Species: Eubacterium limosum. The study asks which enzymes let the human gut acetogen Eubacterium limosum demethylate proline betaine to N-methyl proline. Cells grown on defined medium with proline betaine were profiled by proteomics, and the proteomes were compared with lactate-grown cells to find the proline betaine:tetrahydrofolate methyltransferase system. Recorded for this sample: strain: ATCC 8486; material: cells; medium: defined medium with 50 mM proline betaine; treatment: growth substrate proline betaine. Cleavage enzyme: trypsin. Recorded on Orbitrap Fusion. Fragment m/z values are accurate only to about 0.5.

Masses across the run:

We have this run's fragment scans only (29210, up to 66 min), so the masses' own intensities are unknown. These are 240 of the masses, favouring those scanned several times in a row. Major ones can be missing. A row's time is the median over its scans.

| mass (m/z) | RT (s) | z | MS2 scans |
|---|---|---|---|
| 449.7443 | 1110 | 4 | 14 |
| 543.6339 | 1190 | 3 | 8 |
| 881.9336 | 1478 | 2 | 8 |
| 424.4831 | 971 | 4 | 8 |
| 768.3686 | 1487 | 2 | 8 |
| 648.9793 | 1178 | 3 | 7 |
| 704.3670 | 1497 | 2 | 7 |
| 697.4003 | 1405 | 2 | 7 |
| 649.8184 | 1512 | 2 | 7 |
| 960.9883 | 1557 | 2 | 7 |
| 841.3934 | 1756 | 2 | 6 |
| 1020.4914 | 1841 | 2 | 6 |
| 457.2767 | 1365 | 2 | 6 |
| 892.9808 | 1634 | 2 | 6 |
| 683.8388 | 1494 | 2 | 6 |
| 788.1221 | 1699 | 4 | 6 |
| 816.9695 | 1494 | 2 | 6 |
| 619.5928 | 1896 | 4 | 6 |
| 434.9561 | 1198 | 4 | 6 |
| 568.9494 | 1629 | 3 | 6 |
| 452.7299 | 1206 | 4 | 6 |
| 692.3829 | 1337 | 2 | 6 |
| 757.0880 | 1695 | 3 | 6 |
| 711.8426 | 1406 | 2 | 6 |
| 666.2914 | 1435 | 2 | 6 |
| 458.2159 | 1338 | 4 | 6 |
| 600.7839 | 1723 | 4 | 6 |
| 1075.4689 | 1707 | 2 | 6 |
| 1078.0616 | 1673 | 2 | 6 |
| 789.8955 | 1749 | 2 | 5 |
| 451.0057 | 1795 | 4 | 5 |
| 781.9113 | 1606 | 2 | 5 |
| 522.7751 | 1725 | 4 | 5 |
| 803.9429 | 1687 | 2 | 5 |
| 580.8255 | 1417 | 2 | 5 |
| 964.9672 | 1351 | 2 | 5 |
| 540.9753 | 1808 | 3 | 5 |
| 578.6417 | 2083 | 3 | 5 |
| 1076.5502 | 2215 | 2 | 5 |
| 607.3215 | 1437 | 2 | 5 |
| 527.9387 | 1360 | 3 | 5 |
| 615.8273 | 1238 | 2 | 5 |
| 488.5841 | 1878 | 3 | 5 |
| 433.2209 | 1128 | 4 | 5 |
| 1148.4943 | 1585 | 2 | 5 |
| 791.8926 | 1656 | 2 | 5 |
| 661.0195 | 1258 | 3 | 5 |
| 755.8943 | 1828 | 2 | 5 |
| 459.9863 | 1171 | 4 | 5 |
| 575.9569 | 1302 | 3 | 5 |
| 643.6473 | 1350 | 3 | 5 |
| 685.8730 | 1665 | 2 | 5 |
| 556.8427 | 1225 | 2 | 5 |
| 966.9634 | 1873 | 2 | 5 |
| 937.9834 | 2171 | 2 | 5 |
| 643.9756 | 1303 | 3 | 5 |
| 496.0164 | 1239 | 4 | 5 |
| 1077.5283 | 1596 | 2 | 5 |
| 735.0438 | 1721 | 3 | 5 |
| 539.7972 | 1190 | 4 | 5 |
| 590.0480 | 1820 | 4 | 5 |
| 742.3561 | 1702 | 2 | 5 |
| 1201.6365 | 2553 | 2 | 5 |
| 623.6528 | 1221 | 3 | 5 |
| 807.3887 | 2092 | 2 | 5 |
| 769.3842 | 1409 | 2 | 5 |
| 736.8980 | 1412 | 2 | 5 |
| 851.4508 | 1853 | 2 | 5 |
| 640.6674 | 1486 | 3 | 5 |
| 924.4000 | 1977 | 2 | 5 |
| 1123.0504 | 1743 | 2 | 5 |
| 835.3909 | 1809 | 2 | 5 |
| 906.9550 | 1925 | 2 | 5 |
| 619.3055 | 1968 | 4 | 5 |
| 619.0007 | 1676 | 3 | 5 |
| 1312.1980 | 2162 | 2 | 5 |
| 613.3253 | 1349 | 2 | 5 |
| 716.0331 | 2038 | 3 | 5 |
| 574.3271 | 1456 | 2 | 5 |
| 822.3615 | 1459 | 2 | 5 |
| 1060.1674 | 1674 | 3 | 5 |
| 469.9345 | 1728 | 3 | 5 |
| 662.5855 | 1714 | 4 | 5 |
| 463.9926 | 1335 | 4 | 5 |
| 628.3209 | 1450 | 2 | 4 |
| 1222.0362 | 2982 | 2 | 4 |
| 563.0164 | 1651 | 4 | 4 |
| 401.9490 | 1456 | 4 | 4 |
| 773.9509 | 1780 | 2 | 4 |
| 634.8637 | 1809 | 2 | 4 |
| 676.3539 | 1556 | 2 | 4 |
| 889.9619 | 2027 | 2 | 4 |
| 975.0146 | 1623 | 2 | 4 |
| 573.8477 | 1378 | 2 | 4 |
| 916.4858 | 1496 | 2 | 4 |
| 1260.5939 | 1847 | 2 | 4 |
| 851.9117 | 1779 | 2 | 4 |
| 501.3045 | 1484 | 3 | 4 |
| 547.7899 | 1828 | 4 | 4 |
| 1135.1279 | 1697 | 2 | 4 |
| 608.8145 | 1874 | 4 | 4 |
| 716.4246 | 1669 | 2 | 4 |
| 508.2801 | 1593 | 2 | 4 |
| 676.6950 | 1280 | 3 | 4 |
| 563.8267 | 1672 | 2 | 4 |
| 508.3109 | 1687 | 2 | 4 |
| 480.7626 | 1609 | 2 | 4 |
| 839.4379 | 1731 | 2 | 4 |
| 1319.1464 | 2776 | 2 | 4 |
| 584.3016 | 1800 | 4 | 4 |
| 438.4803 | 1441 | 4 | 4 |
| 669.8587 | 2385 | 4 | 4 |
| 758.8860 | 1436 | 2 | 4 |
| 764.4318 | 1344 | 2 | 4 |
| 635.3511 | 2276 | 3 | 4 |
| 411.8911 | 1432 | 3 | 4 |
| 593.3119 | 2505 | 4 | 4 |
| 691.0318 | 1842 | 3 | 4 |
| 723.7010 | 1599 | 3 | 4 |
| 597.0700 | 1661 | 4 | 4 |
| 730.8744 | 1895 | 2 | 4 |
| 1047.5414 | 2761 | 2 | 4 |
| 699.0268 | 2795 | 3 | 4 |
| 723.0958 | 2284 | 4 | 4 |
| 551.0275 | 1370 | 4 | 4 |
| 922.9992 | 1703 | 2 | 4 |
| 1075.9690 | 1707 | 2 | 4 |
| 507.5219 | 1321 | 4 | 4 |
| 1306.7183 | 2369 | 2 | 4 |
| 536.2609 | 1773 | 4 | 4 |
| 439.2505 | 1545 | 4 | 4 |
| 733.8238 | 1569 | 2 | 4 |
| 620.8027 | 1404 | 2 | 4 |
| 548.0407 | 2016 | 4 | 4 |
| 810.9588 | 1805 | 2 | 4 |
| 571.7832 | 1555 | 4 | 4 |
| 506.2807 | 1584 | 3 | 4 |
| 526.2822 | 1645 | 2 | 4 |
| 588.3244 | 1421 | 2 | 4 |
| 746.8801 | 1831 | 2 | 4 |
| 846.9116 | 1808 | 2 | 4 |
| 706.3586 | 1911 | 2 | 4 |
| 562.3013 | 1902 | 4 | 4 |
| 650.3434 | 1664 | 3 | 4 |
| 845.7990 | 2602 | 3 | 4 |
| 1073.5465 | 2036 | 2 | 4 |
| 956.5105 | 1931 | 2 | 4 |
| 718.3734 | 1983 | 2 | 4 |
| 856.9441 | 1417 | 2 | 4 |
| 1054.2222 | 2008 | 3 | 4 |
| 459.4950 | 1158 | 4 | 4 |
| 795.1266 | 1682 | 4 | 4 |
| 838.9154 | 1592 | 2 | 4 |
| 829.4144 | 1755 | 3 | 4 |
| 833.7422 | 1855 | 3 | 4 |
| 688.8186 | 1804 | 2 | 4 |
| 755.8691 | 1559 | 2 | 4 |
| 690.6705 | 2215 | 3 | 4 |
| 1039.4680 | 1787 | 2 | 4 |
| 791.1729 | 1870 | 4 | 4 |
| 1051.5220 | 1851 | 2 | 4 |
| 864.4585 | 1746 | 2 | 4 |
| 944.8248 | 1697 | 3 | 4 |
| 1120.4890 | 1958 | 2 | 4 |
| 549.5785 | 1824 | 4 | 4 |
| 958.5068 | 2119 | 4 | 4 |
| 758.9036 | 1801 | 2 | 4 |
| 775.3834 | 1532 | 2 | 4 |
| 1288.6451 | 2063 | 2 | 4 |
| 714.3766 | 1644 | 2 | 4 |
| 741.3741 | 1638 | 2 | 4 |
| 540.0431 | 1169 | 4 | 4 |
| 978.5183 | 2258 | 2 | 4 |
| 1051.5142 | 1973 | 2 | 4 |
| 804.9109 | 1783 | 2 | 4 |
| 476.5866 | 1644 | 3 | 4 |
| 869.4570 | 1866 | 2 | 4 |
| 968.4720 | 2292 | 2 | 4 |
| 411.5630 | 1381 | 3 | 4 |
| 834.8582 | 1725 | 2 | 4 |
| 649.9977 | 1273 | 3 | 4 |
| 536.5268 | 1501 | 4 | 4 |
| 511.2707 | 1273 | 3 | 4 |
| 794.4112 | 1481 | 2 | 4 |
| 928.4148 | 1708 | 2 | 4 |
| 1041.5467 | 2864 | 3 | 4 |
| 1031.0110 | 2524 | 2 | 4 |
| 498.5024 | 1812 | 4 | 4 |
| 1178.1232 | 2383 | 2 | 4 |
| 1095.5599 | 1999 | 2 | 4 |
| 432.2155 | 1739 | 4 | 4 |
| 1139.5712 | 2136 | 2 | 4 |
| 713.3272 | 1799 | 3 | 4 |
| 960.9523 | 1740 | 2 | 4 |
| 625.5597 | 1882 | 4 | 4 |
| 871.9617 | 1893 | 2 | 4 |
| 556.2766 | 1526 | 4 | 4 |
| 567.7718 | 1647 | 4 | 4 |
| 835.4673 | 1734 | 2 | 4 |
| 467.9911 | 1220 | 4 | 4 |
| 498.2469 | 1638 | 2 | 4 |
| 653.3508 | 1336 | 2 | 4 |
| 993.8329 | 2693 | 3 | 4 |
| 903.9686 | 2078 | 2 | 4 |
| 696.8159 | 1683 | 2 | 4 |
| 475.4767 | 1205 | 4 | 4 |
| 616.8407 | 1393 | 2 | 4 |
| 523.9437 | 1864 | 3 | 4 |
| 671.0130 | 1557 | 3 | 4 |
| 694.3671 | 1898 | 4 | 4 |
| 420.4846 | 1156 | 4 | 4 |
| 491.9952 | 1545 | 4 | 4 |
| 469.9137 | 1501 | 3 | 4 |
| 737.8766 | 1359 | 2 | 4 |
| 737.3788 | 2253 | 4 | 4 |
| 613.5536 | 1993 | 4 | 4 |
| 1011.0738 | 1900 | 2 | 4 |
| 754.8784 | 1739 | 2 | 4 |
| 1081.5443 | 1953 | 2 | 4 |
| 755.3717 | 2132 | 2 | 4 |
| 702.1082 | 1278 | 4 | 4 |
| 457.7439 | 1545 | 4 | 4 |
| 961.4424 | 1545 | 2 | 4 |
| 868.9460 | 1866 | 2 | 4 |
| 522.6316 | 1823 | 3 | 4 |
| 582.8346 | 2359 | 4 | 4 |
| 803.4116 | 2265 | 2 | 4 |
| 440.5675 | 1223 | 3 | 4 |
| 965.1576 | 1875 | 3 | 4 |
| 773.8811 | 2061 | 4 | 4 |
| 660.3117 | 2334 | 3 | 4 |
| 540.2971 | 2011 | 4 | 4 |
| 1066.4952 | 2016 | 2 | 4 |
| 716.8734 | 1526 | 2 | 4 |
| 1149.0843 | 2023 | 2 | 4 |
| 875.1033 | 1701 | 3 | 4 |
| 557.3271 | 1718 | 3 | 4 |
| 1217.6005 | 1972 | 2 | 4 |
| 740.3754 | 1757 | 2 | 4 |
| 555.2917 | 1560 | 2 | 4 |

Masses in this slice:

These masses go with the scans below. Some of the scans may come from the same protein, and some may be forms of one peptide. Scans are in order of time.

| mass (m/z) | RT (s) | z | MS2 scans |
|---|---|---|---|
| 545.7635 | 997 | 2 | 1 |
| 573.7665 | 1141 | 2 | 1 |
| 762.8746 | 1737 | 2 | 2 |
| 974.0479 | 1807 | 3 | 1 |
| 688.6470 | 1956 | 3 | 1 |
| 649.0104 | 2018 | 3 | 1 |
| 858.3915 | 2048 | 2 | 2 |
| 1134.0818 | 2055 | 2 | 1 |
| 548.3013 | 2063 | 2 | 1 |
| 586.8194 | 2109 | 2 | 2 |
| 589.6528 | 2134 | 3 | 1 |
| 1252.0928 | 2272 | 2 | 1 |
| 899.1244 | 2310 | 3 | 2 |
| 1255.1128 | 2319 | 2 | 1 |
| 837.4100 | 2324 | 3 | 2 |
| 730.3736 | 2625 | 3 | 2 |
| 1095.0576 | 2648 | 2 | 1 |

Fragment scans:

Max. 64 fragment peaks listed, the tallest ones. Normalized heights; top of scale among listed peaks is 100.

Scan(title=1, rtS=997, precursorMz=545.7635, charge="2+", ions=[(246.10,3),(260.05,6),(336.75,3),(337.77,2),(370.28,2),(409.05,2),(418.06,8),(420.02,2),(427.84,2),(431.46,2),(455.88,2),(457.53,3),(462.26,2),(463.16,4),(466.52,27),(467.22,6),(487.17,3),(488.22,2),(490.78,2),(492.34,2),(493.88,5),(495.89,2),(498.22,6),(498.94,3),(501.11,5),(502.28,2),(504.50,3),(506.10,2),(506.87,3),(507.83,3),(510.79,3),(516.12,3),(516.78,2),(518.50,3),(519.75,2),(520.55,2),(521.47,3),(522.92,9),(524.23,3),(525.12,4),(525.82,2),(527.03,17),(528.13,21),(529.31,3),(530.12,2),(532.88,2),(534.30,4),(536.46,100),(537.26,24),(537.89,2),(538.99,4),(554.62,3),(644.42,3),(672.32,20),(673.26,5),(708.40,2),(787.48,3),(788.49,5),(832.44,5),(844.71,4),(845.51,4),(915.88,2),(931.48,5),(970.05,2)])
Match: SASGDPETVAR selected as M+1, high
Peaks accounted for:
466.52  y9++
536.46  prec-H2O++
644.42  b7
672.32  y6
673.26  y6 isotope
787.48  y7
931.48  y9

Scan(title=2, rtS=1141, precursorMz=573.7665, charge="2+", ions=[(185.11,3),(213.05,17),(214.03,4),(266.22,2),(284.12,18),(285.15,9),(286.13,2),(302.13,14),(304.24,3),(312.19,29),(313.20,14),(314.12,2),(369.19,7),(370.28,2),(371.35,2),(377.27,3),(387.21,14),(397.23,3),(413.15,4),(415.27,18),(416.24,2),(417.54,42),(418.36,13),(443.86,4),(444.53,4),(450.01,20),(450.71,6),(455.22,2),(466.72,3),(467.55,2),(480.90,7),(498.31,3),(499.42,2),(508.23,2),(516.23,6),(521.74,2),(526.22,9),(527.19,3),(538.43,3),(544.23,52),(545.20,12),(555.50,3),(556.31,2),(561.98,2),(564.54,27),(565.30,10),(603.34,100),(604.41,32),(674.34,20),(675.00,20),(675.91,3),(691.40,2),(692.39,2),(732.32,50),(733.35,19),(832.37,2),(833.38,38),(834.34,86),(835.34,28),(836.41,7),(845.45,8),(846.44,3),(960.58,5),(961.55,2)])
Match: AN[+0.9840]DIEPETTR, high
Peaks accounted for:
284.12  b3-H2O
302.13  b3
377.27  y3
387.21  a4
397.23  b4-H2O
415.27  b4
416.24  b4 isotope
480.90  y8++
516.23  a5
526.22  b5-H2O
538.43  y9++
544.23  b5
545.20  b5 isotope
564.54  prec-H2O++
603.34  y5
604.41  y5 isotope
732.32  y6
733.35  y6 isotope
845.45  y7
846.44  y7 isotope
960.58  y8
961.55  y8 isotope

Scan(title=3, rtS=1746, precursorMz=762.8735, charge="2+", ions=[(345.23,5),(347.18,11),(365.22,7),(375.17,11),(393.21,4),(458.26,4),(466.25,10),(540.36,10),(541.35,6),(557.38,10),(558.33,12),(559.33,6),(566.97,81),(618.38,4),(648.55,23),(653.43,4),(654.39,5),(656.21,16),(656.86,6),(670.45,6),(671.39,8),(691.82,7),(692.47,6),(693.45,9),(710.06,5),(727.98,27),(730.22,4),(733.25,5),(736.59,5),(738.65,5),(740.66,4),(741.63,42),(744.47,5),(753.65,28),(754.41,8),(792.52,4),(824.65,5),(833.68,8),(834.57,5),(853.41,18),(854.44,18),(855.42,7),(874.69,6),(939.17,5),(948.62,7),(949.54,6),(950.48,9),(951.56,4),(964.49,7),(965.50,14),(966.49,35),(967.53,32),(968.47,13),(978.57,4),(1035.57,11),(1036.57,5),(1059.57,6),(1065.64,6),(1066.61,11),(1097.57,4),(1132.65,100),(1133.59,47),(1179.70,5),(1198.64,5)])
Match: AASYPGGEVNIFGSR, high
Peaks accounted for:
365.22  a4
375.17  b4-H2O
393.21  b4
466.25  y4
566.97  y11++
648.55  y12++
693.45  y6
733.25  b8
792.52  y7
978.57  y9
1035.57  y10
1036.57  y10 isotope
1059.57  b11
1132.65  y11
1133.59  y11 isotope

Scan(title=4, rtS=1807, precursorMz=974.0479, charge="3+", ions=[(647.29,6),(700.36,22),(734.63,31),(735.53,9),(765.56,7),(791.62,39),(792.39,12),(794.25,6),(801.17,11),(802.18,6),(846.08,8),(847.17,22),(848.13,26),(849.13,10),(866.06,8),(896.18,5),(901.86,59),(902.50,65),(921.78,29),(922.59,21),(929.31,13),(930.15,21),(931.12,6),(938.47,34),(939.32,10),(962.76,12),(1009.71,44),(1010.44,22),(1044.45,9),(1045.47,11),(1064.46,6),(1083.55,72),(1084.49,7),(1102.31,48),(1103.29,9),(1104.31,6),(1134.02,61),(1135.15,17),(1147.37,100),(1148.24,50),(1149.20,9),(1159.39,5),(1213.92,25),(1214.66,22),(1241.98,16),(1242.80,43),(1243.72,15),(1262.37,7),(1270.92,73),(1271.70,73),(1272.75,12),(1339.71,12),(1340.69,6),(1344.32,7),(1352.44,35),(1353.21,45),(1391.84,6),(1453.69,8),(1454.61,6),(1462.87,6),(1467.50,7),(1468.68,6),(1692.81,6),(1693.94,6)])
Match: GC[+57.0215]YGGC[+57.0215]TFC[+57.0215]YINPYYGADEMHC[+57.0215]PK, fairly high
Peaks accounted for:
734.63  y12++
791.62  y13++
801.17  y6
802.18  y6 isotope
848.13  y14++
901.86  y22+++
929.31  y15++
1009.71  y16++
1044.45  y9
1045.47  b9-H2O
1213.92  y19++
1241.98  y20++
1270.92  y21++
1352.44  y22++
1453.69  b12
1454.61  b12 isotope
1467.50  y12
1468.68  y12 isotope

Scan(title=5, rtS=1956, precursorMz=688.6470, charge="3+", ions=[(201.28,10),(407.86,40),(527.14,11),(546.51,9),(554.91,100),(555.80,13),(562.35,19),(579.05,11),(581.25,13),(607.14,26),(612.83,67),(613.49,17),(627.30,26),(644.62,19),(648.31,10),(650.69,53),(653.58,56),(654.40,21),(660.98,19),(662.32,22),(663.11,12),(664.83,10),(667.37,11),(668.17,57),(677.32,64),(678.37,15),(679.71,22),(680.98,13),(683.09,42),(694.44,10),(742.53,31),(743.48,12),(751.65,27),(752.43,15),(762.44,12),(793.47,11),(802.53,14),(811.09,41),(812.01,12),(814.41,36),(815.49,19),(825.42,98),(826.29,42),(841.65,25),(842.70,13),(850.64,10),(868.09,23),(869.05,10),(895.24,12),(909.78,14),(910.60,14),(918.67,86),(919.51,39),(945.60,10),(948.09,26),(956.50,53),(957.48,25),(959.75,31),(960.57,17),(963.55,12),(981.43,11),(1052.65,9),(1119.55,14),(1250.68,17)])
Match: DITNHIFDYMHDTWQK, high
Peaks accounted for:
201.28  a2
407.86  y6++
554.91  y8++
562.35  y4
581.25  b5
650.69  y15+++
677.32  y5
678.37  y5 isotope
683.09  prec-H2O+++
694.44  b6 or b11++
742.53  y11++
793.47  b13-H2O++
811.09  y12++
814.41  y6
815.49  y6 isotope
841.65  b7
842.70  b7 isotope
868.09  y13++
918.67  y14++
945.60  y7
956.50  b8
957.48  b8 isotope
959.75  b15++
1119.55  b9
1250.68  b10

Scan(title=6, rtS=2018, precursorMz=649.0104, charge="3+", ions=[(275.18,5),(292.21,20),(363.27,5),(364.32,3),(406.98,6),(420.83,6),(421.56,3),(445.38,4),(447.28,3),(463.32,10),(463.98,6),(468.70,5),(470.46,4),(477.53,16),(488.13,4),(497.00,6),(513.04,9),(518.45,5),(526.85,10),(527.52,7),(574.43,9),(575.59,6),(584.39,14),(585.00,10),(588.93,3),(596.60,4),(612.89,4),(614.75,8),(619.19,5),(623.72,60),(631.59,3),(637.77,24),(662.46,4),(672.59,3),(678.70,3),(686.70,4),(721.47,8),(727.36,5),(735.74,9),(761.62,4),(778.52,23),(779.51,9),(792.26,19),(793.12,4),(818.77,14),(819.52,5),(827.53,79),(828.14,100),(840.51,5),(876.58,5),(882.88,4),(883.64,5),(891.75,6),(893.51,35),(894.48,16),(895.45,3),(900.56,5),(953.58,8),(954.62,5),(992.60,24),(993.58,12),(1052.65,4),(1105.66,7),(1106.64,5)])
Match: YQAINHLLVDGFENALK, high
Peaks accounted for:
275.18  b2-NH3
292.21  b2
363.27  b3
420.83  b7++
445.38  y4
447.28  y8++
477.53  b8++
497.00  y9++
526.85  b9++
574.43  y5
584.39  b10++
612.89  b11++
721.47  y6
727.36  b6
735.74  y13++
778.52  y7
779.51  y7 isotope
792.26  y14++
818.77  y15-H2O++
827.53  y15++
840.51  b7
893.51  y8
894.48  y8 isotope
953.58  b8
954.62  b8 isotope
992.60  y9
993.58  y9 isotope
1052.65  b9
1105.66  y10
1106.64  y10 isotope

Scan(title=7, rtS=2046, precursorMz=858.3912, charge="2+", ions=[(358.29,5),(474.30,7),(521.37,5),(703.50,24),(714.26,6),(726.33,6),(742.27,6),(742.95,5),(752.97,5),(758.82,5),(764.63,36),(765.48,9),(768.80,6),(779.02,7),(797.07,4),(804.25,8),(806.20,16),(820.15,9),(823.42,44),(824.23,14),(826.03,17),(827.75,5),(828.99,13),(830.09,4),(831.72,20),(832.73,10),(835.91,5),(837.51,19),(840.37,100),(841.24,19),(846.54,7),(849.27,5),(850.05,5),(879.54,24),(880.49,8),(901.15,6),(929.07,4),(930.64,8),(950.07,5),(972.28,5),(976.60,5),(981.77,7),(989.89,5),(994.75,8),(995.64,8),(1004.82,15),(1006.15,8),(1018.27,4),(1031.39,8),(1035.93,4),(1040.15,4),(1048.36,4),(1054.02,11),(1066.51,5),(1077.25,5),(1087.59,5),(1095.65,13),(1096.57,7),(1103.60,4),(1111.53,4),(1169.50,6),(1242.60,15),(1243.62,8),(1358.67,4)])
Match: YFYFTDPNFYGPGK, high
Peaks accounted for:
358.29  y4
474.30  b3
521.37  y5
703.50  y12++
837.51  b6
879.54  y8
880.49  y8 isotope
976.60  y9-H2O
994.75  y9
1031.39  b8-NH3
1048.36  b8
1095.65  y10
1096.57  y10 isotope
1242.60  y11
1243.62  y11 isotope
1358.67  b10

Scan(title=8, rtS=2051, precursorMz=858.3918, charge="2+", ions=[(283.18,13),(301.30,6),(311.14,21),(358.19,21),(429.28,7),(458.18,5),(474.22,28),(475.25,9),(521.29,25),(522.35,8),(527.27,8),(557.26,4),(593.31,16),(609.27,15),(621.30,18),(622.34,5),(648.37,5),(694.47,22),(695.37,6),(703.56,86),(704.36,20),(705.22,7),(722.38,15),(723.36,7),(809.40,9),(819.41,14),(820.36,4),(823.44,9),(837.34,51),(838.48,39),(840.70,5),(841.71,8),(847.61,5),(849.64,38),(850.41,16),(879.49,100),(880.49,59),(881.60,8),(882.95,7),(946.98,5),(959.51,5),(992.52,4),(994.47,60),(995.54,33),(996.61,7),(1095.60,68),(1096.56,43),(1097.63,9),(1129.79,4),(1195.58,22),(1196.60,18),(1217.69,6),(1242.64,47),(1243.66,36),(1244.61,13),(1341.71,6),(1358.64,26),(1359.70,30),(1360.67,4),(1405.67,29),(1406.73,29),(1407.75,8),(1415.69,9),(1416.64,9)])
The same precursor as scan 7 and at about the same time. The peaks in common include that scan's b10, y4, y5, y8, y9, y10, y11 and y12++.
Match: YFYFTDPNFYGPGK, high
Peaks accounted for:
283.18  a2 or y3-H2O
301.30  y3
311.14  b2
358.19  y4
474.22  b3
475.25  b3 isotope
521.29  y5
522.35  y5 isotope
593.31  a4
621.30  b4
622.34  b4 isotope
694.47  y12-H2O++ or a5
703.56  y12++
722.38  b5
723.36  b5 isotope
809.40  a6
819.41  b6-H2O
837.34  b6
849.64  prec-H2O++
879.49  y8
880.49  y8 isotope
994.47  y9
995.54  y9 isotope
1095.60  y10
1096.56  y10 isotope
1195.58  b9
1196.60  b9 isotope
1242.64  y11
1243.66  y11 isotope
1341.71  b10-NH3
1358.64  b10
1405.67  y12
1406.73  y12 isotope
1415.69  b11
1416.64  b11 isotope

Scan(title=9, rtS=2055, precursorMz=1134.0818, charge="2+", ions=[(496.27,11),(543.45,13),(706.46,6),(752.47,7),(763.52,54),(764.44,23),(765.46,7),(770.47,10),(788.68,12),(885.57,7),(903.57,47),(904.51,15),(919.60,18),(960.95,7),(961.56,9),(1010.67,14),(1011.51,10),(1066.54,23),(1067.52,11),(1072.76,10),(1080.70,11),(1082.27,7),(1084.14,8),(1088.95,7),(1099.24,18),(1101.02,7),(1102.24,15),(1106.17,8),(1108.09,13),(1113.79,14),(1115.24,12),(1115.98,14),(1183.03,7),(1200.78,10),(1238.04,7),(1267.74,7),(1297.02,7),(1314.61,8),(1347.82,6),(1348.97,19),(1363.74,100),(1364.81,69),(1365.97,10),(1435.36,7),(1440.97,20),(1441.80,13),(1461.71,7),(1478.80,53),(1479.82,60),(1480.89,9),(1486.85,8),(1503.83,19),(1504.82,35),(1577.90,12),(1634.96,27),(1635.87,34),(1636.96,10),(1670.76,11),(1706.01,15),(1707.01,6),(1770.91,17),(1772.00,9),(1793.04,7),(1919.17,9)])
Match: no peptide assigned

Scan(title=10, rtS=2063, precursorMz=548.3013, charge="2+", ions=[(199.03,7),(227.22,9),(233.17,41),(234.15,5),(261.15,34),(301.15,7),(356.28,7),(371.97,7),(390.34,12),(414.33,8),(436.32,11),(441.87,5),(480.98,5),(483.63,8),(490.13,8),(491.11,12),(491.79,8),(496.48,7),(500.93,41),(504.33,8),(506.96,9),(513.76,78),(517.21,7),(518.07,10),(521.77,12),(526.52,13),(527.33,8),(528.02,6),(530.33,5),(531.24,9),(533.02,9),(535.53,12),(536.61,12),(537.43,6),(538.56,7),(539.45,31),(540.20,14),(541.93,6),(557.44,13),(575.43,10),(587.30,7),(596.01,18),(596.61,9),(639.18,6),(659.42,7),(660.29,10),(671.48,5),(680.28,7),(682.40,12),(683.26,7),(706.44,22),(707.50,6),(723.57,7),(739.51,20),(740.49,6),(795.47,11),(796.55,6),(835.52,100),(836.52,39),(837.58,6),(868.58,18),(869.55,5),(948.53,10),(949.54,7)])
Match: FLEMAMILK, high
Peaks accounted for:
233.17  a2
261.15  b2
356.28  y3-NH3
390.34  b3
539.45  prec-H2O++
557.44  y5-H2O
575.43  y5
706.44  y6
707.50  y6 isotope
835.52  y7
948.53  y8
949.54  b8

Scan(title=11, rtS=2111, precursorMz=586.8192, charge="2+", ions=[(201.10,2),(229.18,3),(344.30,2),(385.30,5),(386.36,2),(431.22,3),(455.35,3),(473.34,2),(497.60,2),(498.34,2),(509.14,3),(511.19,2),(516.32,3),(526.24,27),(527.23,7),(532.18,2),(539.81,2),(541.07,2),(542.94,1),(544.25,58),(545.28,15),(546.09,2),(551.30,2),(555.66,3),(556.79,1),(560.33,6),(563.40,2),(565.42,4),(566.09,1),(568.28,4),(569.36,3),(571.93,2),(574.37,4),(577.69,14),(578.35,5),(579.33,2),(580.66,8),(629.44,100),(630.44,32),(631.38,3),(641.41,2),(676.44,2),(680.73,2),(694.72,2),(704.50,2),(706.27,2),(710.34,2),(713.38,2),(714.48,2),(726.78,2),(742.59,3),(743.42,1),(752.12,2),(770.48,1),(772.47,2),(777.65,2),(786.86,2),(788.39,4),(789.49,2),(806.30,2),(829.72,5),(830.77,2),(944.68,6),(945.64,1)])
Match: DLDSLPFPLR, high
Peaks accounted for:
201.10  a2
229.18  b2
385.30  y3
431.22  b4
516.32  a5
526.24  b5-H2O
527.23  b5-H2O isotope
544.25  b5
545.28  b5 isotope
577.69  prec-H2O++
629.44  y5
630.44  y5 isotope
742.59  y6
743.42  y6 isotope
788.39  b7
789.49  b7 isotope
944.68  y8
945.64  y8 isotope

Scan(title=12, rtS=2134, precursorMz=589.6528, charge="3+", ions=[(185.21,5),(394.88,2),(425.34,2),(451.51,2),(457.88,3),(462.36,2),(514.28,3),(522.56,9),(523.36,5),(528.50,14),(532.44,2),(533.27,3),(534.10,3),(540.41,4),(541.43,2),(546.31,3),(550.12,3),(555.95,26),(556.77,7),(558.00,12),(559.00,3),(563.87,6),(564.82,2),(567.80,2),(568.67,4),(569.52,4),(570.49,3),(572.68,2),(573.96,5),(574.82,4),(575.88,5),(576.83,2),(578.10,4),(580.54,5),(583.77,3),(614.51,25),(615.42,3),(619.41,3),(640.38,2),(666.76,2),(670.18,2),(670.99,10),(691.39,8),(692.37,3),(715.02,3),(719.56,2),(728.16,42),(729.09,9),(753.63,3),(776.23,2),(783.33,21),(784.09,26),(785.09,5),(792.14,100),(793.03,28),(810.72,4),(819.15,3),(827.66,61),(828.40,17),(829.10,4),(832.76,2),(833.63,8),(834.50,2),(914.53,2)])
Match: IAQNLLSLWEHSLDK, high
Peaks accounted for:
185.21  b2
457.88  y7++
462.36  y4
514.28  y8++
528.50  y13+++
540.41  b5
541.43  b5 isotope
558.00  y9++
614.51  y10++
670.99  y11++
728.16  y12++ or y6
783.33  y13-H2O++ or y13-NH3++
792.14  y13++
827.66  y14++
914.53  y7

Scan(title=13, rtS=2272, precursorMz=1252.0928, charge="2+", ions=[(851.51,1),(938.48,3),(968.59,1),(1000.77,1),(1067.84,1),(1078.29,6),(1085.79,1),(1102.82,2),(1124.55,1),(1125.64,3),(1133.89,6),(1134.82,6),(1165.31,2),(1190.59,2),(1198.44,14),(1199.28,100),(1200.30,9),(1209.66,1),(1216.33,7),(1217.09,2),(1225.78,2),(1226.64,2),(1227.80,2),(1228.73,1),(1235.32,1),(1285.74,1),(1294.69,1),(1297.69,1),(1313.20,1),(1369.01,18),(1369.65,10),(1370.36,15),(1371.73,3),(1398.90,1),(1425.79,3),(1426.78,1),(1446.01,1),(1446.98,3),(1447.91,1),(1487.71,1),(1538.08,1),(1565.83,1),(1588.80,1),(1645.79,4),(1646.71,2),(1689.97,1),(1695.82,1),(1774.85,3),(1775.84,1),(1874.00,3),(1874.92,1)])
Match: GYQPAIVEGYMENLSYEAIEAR, fairly high
Peaks accounted for:
938.48  y8
1425.79  y12
1426.78  y12 isotope
1645.79  y14
1646.71  y14 isotope
1774.85  y15
1775.84  y15 isotope
1874.00  y16
1874.92  y16 isotope

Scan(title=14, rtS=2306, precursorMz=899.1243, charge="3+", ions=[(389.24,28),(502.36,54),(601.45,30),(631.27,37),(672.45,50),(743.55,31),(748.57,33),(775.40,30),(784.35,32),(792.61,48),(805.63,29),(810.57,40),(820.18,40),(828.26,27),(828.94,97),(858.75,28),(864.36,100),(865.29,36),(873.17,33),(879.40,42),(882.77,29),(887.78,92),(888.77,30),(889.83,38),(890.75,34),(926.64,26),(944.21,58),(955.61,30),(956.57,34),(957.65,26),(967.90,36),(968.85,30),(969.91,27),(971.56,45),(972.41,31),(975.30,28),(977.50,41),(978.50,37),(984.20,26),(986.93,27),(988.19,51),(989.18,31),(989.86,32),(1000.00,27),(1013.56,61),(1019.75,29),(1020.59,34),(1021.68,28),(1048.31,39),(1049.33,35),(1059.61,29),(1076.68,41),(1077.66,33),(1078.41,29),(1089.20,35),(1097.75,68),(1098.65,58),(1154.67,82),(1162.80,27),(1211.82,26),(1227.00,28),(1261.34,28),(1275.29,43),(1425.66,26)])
Match: QNDIANTTLSSC[+57.0215]LNSGYLAAVLLEK, high
Peaks accounted for:
389.24  y3
502.36  y4
601.45  y5
672.45  y6
743.55  y7
810.57  b15++
971.56  b9
972.41  b9 isotope
1019.75  y9
1020.59  y19++
1048.31  b20++
1059.61  y10-NH3
1076.68  y10
1097.75  b21++
1227.00  y23++
1275.29  b24++

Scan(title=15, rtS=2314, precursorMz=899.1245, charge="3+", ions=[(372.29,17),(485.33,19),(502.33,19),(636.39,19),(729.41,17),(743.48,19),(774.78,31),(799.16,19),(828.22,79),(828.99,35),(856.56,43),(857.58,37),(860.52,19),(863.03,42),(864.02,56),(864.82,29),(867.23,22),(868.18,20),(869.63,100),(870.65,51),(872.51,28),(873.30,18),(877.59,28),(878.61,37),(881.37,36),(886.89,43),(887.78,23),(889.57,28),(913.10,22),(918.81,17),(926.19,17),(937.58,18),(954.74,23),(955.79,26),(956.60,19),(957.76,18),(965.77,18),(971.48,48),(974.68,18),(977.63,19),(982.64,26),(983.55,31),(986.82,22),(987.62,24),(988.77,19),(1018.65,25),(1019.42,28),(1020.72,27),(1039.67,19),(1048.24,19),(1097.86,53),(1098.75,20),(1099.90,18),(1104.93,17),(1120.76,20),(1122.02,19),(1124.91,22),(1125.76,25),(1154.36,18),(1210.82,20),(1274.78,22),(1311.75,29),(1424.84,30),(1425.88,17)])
The same precursor as scan 14 and at about the same time. Recurring here: that scan's b9, b20++, b21++, y4, y7, y9 and y19++.
Match: QNDIANTTLSSC[+57.0215]LNSGYLAAVLLEK, fairly high
Peaks accounted for:
372.29  y7++ or y3-NH3
485.33  y4-NH3
502.33  y4
743.48  y7
856.56  y8
863.03  y16++
971.48  b9
1019.42  y9
1020.72  y19++
1048.24  b20++
1097.86  b21++
1154.36  b22++
1210.82  b23++

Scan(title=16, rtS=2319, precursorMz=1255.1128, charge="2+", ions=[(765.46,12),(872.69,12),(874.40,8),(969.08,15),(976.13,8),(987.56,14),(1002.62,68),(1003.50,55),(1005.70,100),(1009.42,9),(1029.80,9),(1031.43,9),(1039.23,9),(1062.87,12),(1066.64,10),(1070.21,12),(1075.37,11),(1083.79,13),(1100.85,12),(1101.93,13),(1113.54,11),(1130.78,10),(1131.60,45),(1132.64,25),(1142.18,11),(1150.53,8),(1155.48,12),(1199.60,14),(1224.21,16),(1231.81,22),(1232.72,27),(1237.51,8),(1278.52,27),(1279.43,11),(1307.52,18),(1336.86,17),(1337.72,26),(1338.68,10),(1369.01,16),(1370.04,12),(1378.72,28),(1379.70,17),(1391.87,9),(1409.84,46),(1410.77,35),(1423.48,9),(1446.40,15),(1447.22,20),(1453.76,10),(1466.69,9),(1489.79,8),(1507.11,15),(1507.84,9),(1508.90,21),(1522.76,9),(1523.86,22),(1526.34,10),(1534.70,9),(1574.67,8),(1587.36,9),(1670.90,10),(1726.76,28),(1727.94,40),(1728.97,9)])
Match: EAGIEPSVGFIMFEPDSTINDLK, fairly high
Peaks accounted for:
765.46  b8-H2O
987.56  b10
1002.62  y9
1003.50  y9 isotope
1005.70  y18++
1070.21  y19++
1113.54  y10-H2O
1131.60  y10
1132.64  y10 isotope
1231.81  b12
1278.52  y11
1279.43  y11 isotope
1378.72  b13
1379.70  b13 isotope
1409.84  y12
1410.77  y12 isotope
1489.79  b14-H2O
1507.84  b14
1522.76  y13
1726.76  y15

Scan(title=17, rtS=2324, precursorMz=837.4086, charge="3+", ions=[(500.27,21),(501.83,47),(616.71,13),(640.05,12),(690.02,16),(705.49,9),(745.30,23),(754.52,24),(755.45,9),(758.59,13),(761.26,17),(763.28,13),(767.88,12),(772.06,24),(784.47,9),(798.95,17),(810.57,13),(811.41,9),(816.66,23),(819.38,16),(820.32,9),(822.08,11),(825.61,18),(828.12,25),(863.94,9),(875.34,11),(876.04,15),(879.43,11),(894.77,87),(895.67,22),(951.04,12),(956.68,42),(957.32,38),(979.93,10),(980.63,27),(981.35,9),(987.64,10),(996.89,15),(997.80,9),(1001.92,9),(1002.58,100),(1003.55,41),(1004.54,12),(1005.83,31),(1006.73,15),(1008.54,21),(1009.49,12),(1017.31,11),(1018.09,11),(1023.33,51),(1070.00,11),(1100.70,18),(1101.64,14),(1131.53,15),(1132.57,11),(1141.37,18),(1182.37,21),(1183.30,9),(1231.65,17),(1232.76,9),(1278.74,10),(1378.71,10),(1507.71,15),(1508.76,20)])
Match: EAGIEPSVGFIMFEPDSTINDLK selected as M+1, medium / EAGIEPSVGFIMFEPDSTIDDLK, very low
Fragments explained for the first candidate:
500.27  b5
501.83  y9++
616.71  b12++
640.05  y11++
690.02  b13++
705.49  y12++
754.52  b14++
863.94  y15++
894.77  b17-H2O++
956.68  y17++
987.64  b10
1002.58  y9
1003.55  y9 isotope
1005.83  y18++
1070.00  y19++
1100.70  b11
1101.64  b11 isotope
1131.53  y10
1132.57  y10 isotope
1182.37  b22++ or y22-NH3++
1231.65  b12
1232.76  b12 isotope
1278.74  y11
1378.71  b13
1507.71  b14

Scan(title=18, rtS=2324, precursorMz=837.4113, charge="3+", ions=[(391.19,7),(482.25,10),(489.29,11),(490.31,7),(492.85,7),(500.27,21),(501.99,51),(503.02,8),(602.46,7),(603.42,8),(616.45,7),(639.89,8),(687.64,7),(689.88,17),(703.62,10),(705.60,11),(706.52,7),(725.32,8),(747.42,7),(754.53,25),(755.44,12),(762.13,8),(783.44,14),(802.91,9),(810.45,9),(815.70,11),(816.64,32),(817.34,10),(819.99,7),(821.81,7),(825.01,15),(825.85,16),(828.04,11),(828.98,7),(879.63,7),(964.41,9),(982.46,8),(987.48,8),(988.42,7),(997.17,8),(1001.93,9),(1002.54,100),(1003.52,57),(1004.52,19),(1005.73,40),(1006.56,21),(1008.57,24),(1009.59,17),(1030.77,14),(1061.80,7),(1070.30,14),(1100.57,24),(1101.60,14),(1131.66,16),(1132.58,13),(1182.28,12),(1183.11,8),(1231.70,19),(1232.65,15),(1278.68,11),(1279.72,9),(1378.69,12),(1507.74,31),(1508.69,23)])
Match: EAGIEPSVGFIMFEPDSTINDLK selected as M+1, high
Peaks accounted for:
482.25  b5-H2O
489.29  y4
500.27  b5
501.99  y9++
602.46  y5
616.45  b12++
639.89  y11++
689.88  b13++
705.60  y12++
754.53  b14++
762.13  y13++
783.44  b8
802.91  b15++
987.48  b10
1002.54  y9
1003.52  y9 isotope
1005.73  y18++
1070.30  y19++
1100.57  b11
1101.60  b11 isotope
1131.66  y10
1132.58  y10 isotope
1182.28  b22++
1231.70  b12
1232.65  b12 isotope
1278.68  y11
1279.72  y11 isotope
1378.69  b13
1507.74  b14
1508.69  b14 isotope

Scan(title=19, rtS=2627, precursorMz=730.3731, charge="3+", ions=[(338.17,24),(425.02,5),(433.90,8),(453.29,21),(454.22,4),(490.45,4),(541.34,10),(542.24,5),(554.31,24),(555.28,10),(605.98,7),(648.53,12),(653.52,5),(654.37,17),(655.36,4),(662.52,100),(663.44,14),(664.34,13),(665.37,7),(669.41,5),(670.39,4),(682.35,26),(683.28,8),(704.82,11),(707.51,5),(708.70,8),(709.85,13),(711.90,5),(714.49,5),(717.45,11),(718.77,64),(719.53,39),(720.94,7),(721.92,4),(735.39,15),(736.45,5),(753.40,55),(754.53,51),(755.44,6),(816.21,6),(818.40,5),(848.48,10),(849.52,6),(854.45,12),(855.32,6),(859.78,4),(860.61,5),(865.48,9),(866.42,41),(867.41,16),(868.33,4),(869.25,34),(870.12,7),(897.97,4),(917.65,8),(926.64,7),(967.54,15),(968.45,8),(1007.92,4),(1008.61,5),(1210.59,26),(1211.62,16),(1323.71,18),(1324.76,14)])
Match: SPENIIAEIDQIIAQTDYR, high
Peaks accounted for:
338.17  y2
433.90  y7++
453.29  y3
454.22  y3 isotope
490.45  y8++
541.34  b5
542.24  b5 isotope
554.31  y4
555.28  y4 isotope
605.98  b11++
653.52  b12-H2O++
654.37  b6
655.36  b6 isotope
662.52  b12++
682.35  y5
683.28  y5 isotope
709.85  b13-H2O++
718.77  b13++
735.39  y6-H2O
753.40  y6
818.40  b15++
848.48  y7-H2O
854.45  b8
855.32  b8 isotope
866.42  y7
867.41  y7 isotope
869.25  b16++
917.65  b17-H2O++
926.64  b17++
967.54  b9
968.45  b9 isotope
1210.59  b11
1211.62  b11 isotope
1323.71  b12
1324.76  b12 isotope

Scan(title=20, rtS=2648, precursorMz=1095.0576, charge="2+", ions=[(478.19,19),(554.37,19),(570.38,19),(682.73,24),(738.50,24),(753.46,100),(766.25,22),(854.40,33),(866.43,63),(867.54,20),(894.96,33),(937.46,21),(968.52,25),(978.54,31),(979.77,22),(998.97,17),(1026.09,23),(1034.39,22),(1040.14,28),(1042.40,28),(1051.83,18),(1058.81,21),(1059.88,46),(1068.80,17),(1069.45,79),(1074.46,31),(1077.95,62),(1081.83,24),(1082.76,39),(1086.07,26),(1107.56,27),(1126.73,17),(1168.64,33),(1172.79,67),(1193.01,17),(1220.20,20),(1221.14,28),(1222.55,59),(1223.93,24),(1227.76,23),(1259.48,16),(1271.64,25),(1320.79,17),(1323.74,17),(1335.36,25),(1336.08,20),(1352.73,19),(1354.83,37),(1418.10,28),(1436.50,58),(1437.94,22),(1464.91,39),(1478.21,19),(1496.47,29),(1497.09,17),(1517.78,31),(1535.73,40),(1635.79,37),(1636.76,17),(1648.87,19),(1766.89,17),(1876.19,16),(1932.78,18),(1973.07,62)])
Same neutral mass as scan 19, in a different charge state and at about the same time. Recurring here: that scan's b8, b12, y6 and y7.
Match: SPENIIAEIDQIIAQTDYR, high
Peaks accounted for:
554.37  y4 or y9++
753.46  y6
854.40  b8
866.43  y7
867.54  y7 isotope
1051.83  y18++
1086.07  prec-H2O++
1107.56  y9
1222.55  y10
1323.74  b12
1464.91  y12
1535.73  y13
1635.79  b15
1636.76  b15 isotope
1648.87  y14

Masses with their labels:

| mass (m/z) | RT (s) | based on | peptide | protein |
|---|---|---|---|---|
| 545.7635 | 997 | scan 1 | SASGDPETVAR selected as M+1 | B12-binding domain-containing radical SAM protein (A0AAC9QSZ0) |
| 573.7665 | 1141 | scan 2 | AN[+0.9840]DIEPETTR | B12-binding domain-containing radical SAM protein (A0AAC9QSZ0) |
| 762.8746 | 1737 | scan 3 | AASYPGGEVNIFGSR | B12-binding domain-containing radical SAM protein (A0AAC9QSZ0) |
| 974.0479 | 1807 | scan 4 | GC[+57.0215]YGGC[+57.0215]TFC[+57.0215]YINPYYGADEMHC[+57.0215]PK | B12-binding domain-containing radical SAM protein (A0AAC9QSZ0) |
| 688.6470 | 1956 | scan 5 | DITNHIFDYMHDTWQK | B12-binding domain-containing radical SAM protein (A0AAC9QSZ0) |
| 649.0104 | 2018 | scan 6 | YQAINHLLVDGFENALK | B12-binding domain-containing radical SAM protein (A0AAC9QSZ0) |
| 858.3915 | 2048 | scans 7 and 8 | YFYFTDPNFYGPGK | B12-binding domain-containing radical SAM protein (A0AAC9QSZ0) |
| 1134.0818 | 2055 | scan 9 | unassigned | - |
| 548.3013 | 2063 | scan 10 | FLEMAMILK | Uncharacterized protein (A0AAC9W3Z4) |
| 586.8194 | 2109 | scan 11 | DLDSLPFPLR | B12-binding domain-containing radical SAM protein (A0AAC9QSZ0) |
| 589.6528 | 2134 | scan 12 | IAQNLLSLWEHSLDK | Uncharacterized protein (A0AAC9W3Z4) |
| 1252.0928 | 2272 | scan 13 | GYQPAIVEGYMENLSYEAIEAR | B12-binding domain-containing radical SAM protein (A0AAC9QSZ0) |
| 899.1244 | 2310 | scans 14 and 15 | QNDIANTTLSSC[+57.0215]LNSGYLAAVLLEK | B12-binding domain-containing radical SAM protein (A0AAC9QSZ0) |
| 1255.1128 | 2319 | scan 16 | EAGIEPSVGFIMFEPDSTINDLK | B12-binding domain-containing radical SAM protein (A0AAC9QSZ0) |
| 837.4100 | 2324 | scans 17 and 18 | EAGIEPSVGFIMFEPDSTINDLK selected as M+1 | B12-binding domain-containing radical SAM protein (A0AAC9QSZ0) |
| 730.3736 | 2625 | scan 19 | SPENIIAEIDQIIAQTDYR | B12-binding domain-containing radical SAM protein (A0AAC9QSZ0) |
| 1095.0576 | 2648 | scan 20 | SPENIIAEIDQIIAQTDYR | B12-binding domain-containing radical SAM protein (A0AAC9QSZ0) |

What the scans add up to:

- Scans 1, 2, 3, 4, 5, 6, 7, 8, 11, 13, 14, 15, 16, 18, 19 and 20: 12 peptides of B12-binding domain-containing radical SAM protein (B2M23_05565, A0AAC9QSZ0). These scans cover residues 18-64, 170-179, 181-219, 224-256, 282-291, 334-356 and 428-471 of its 499 residues. Scan 17 may belong here too.
- Scans 10 and 12: 2 peptides of Uncharacterized protein (B2M23_14170, A0AAC9W3Z4). These scans cover residues 210-224 and 266-274 of its 320 residues.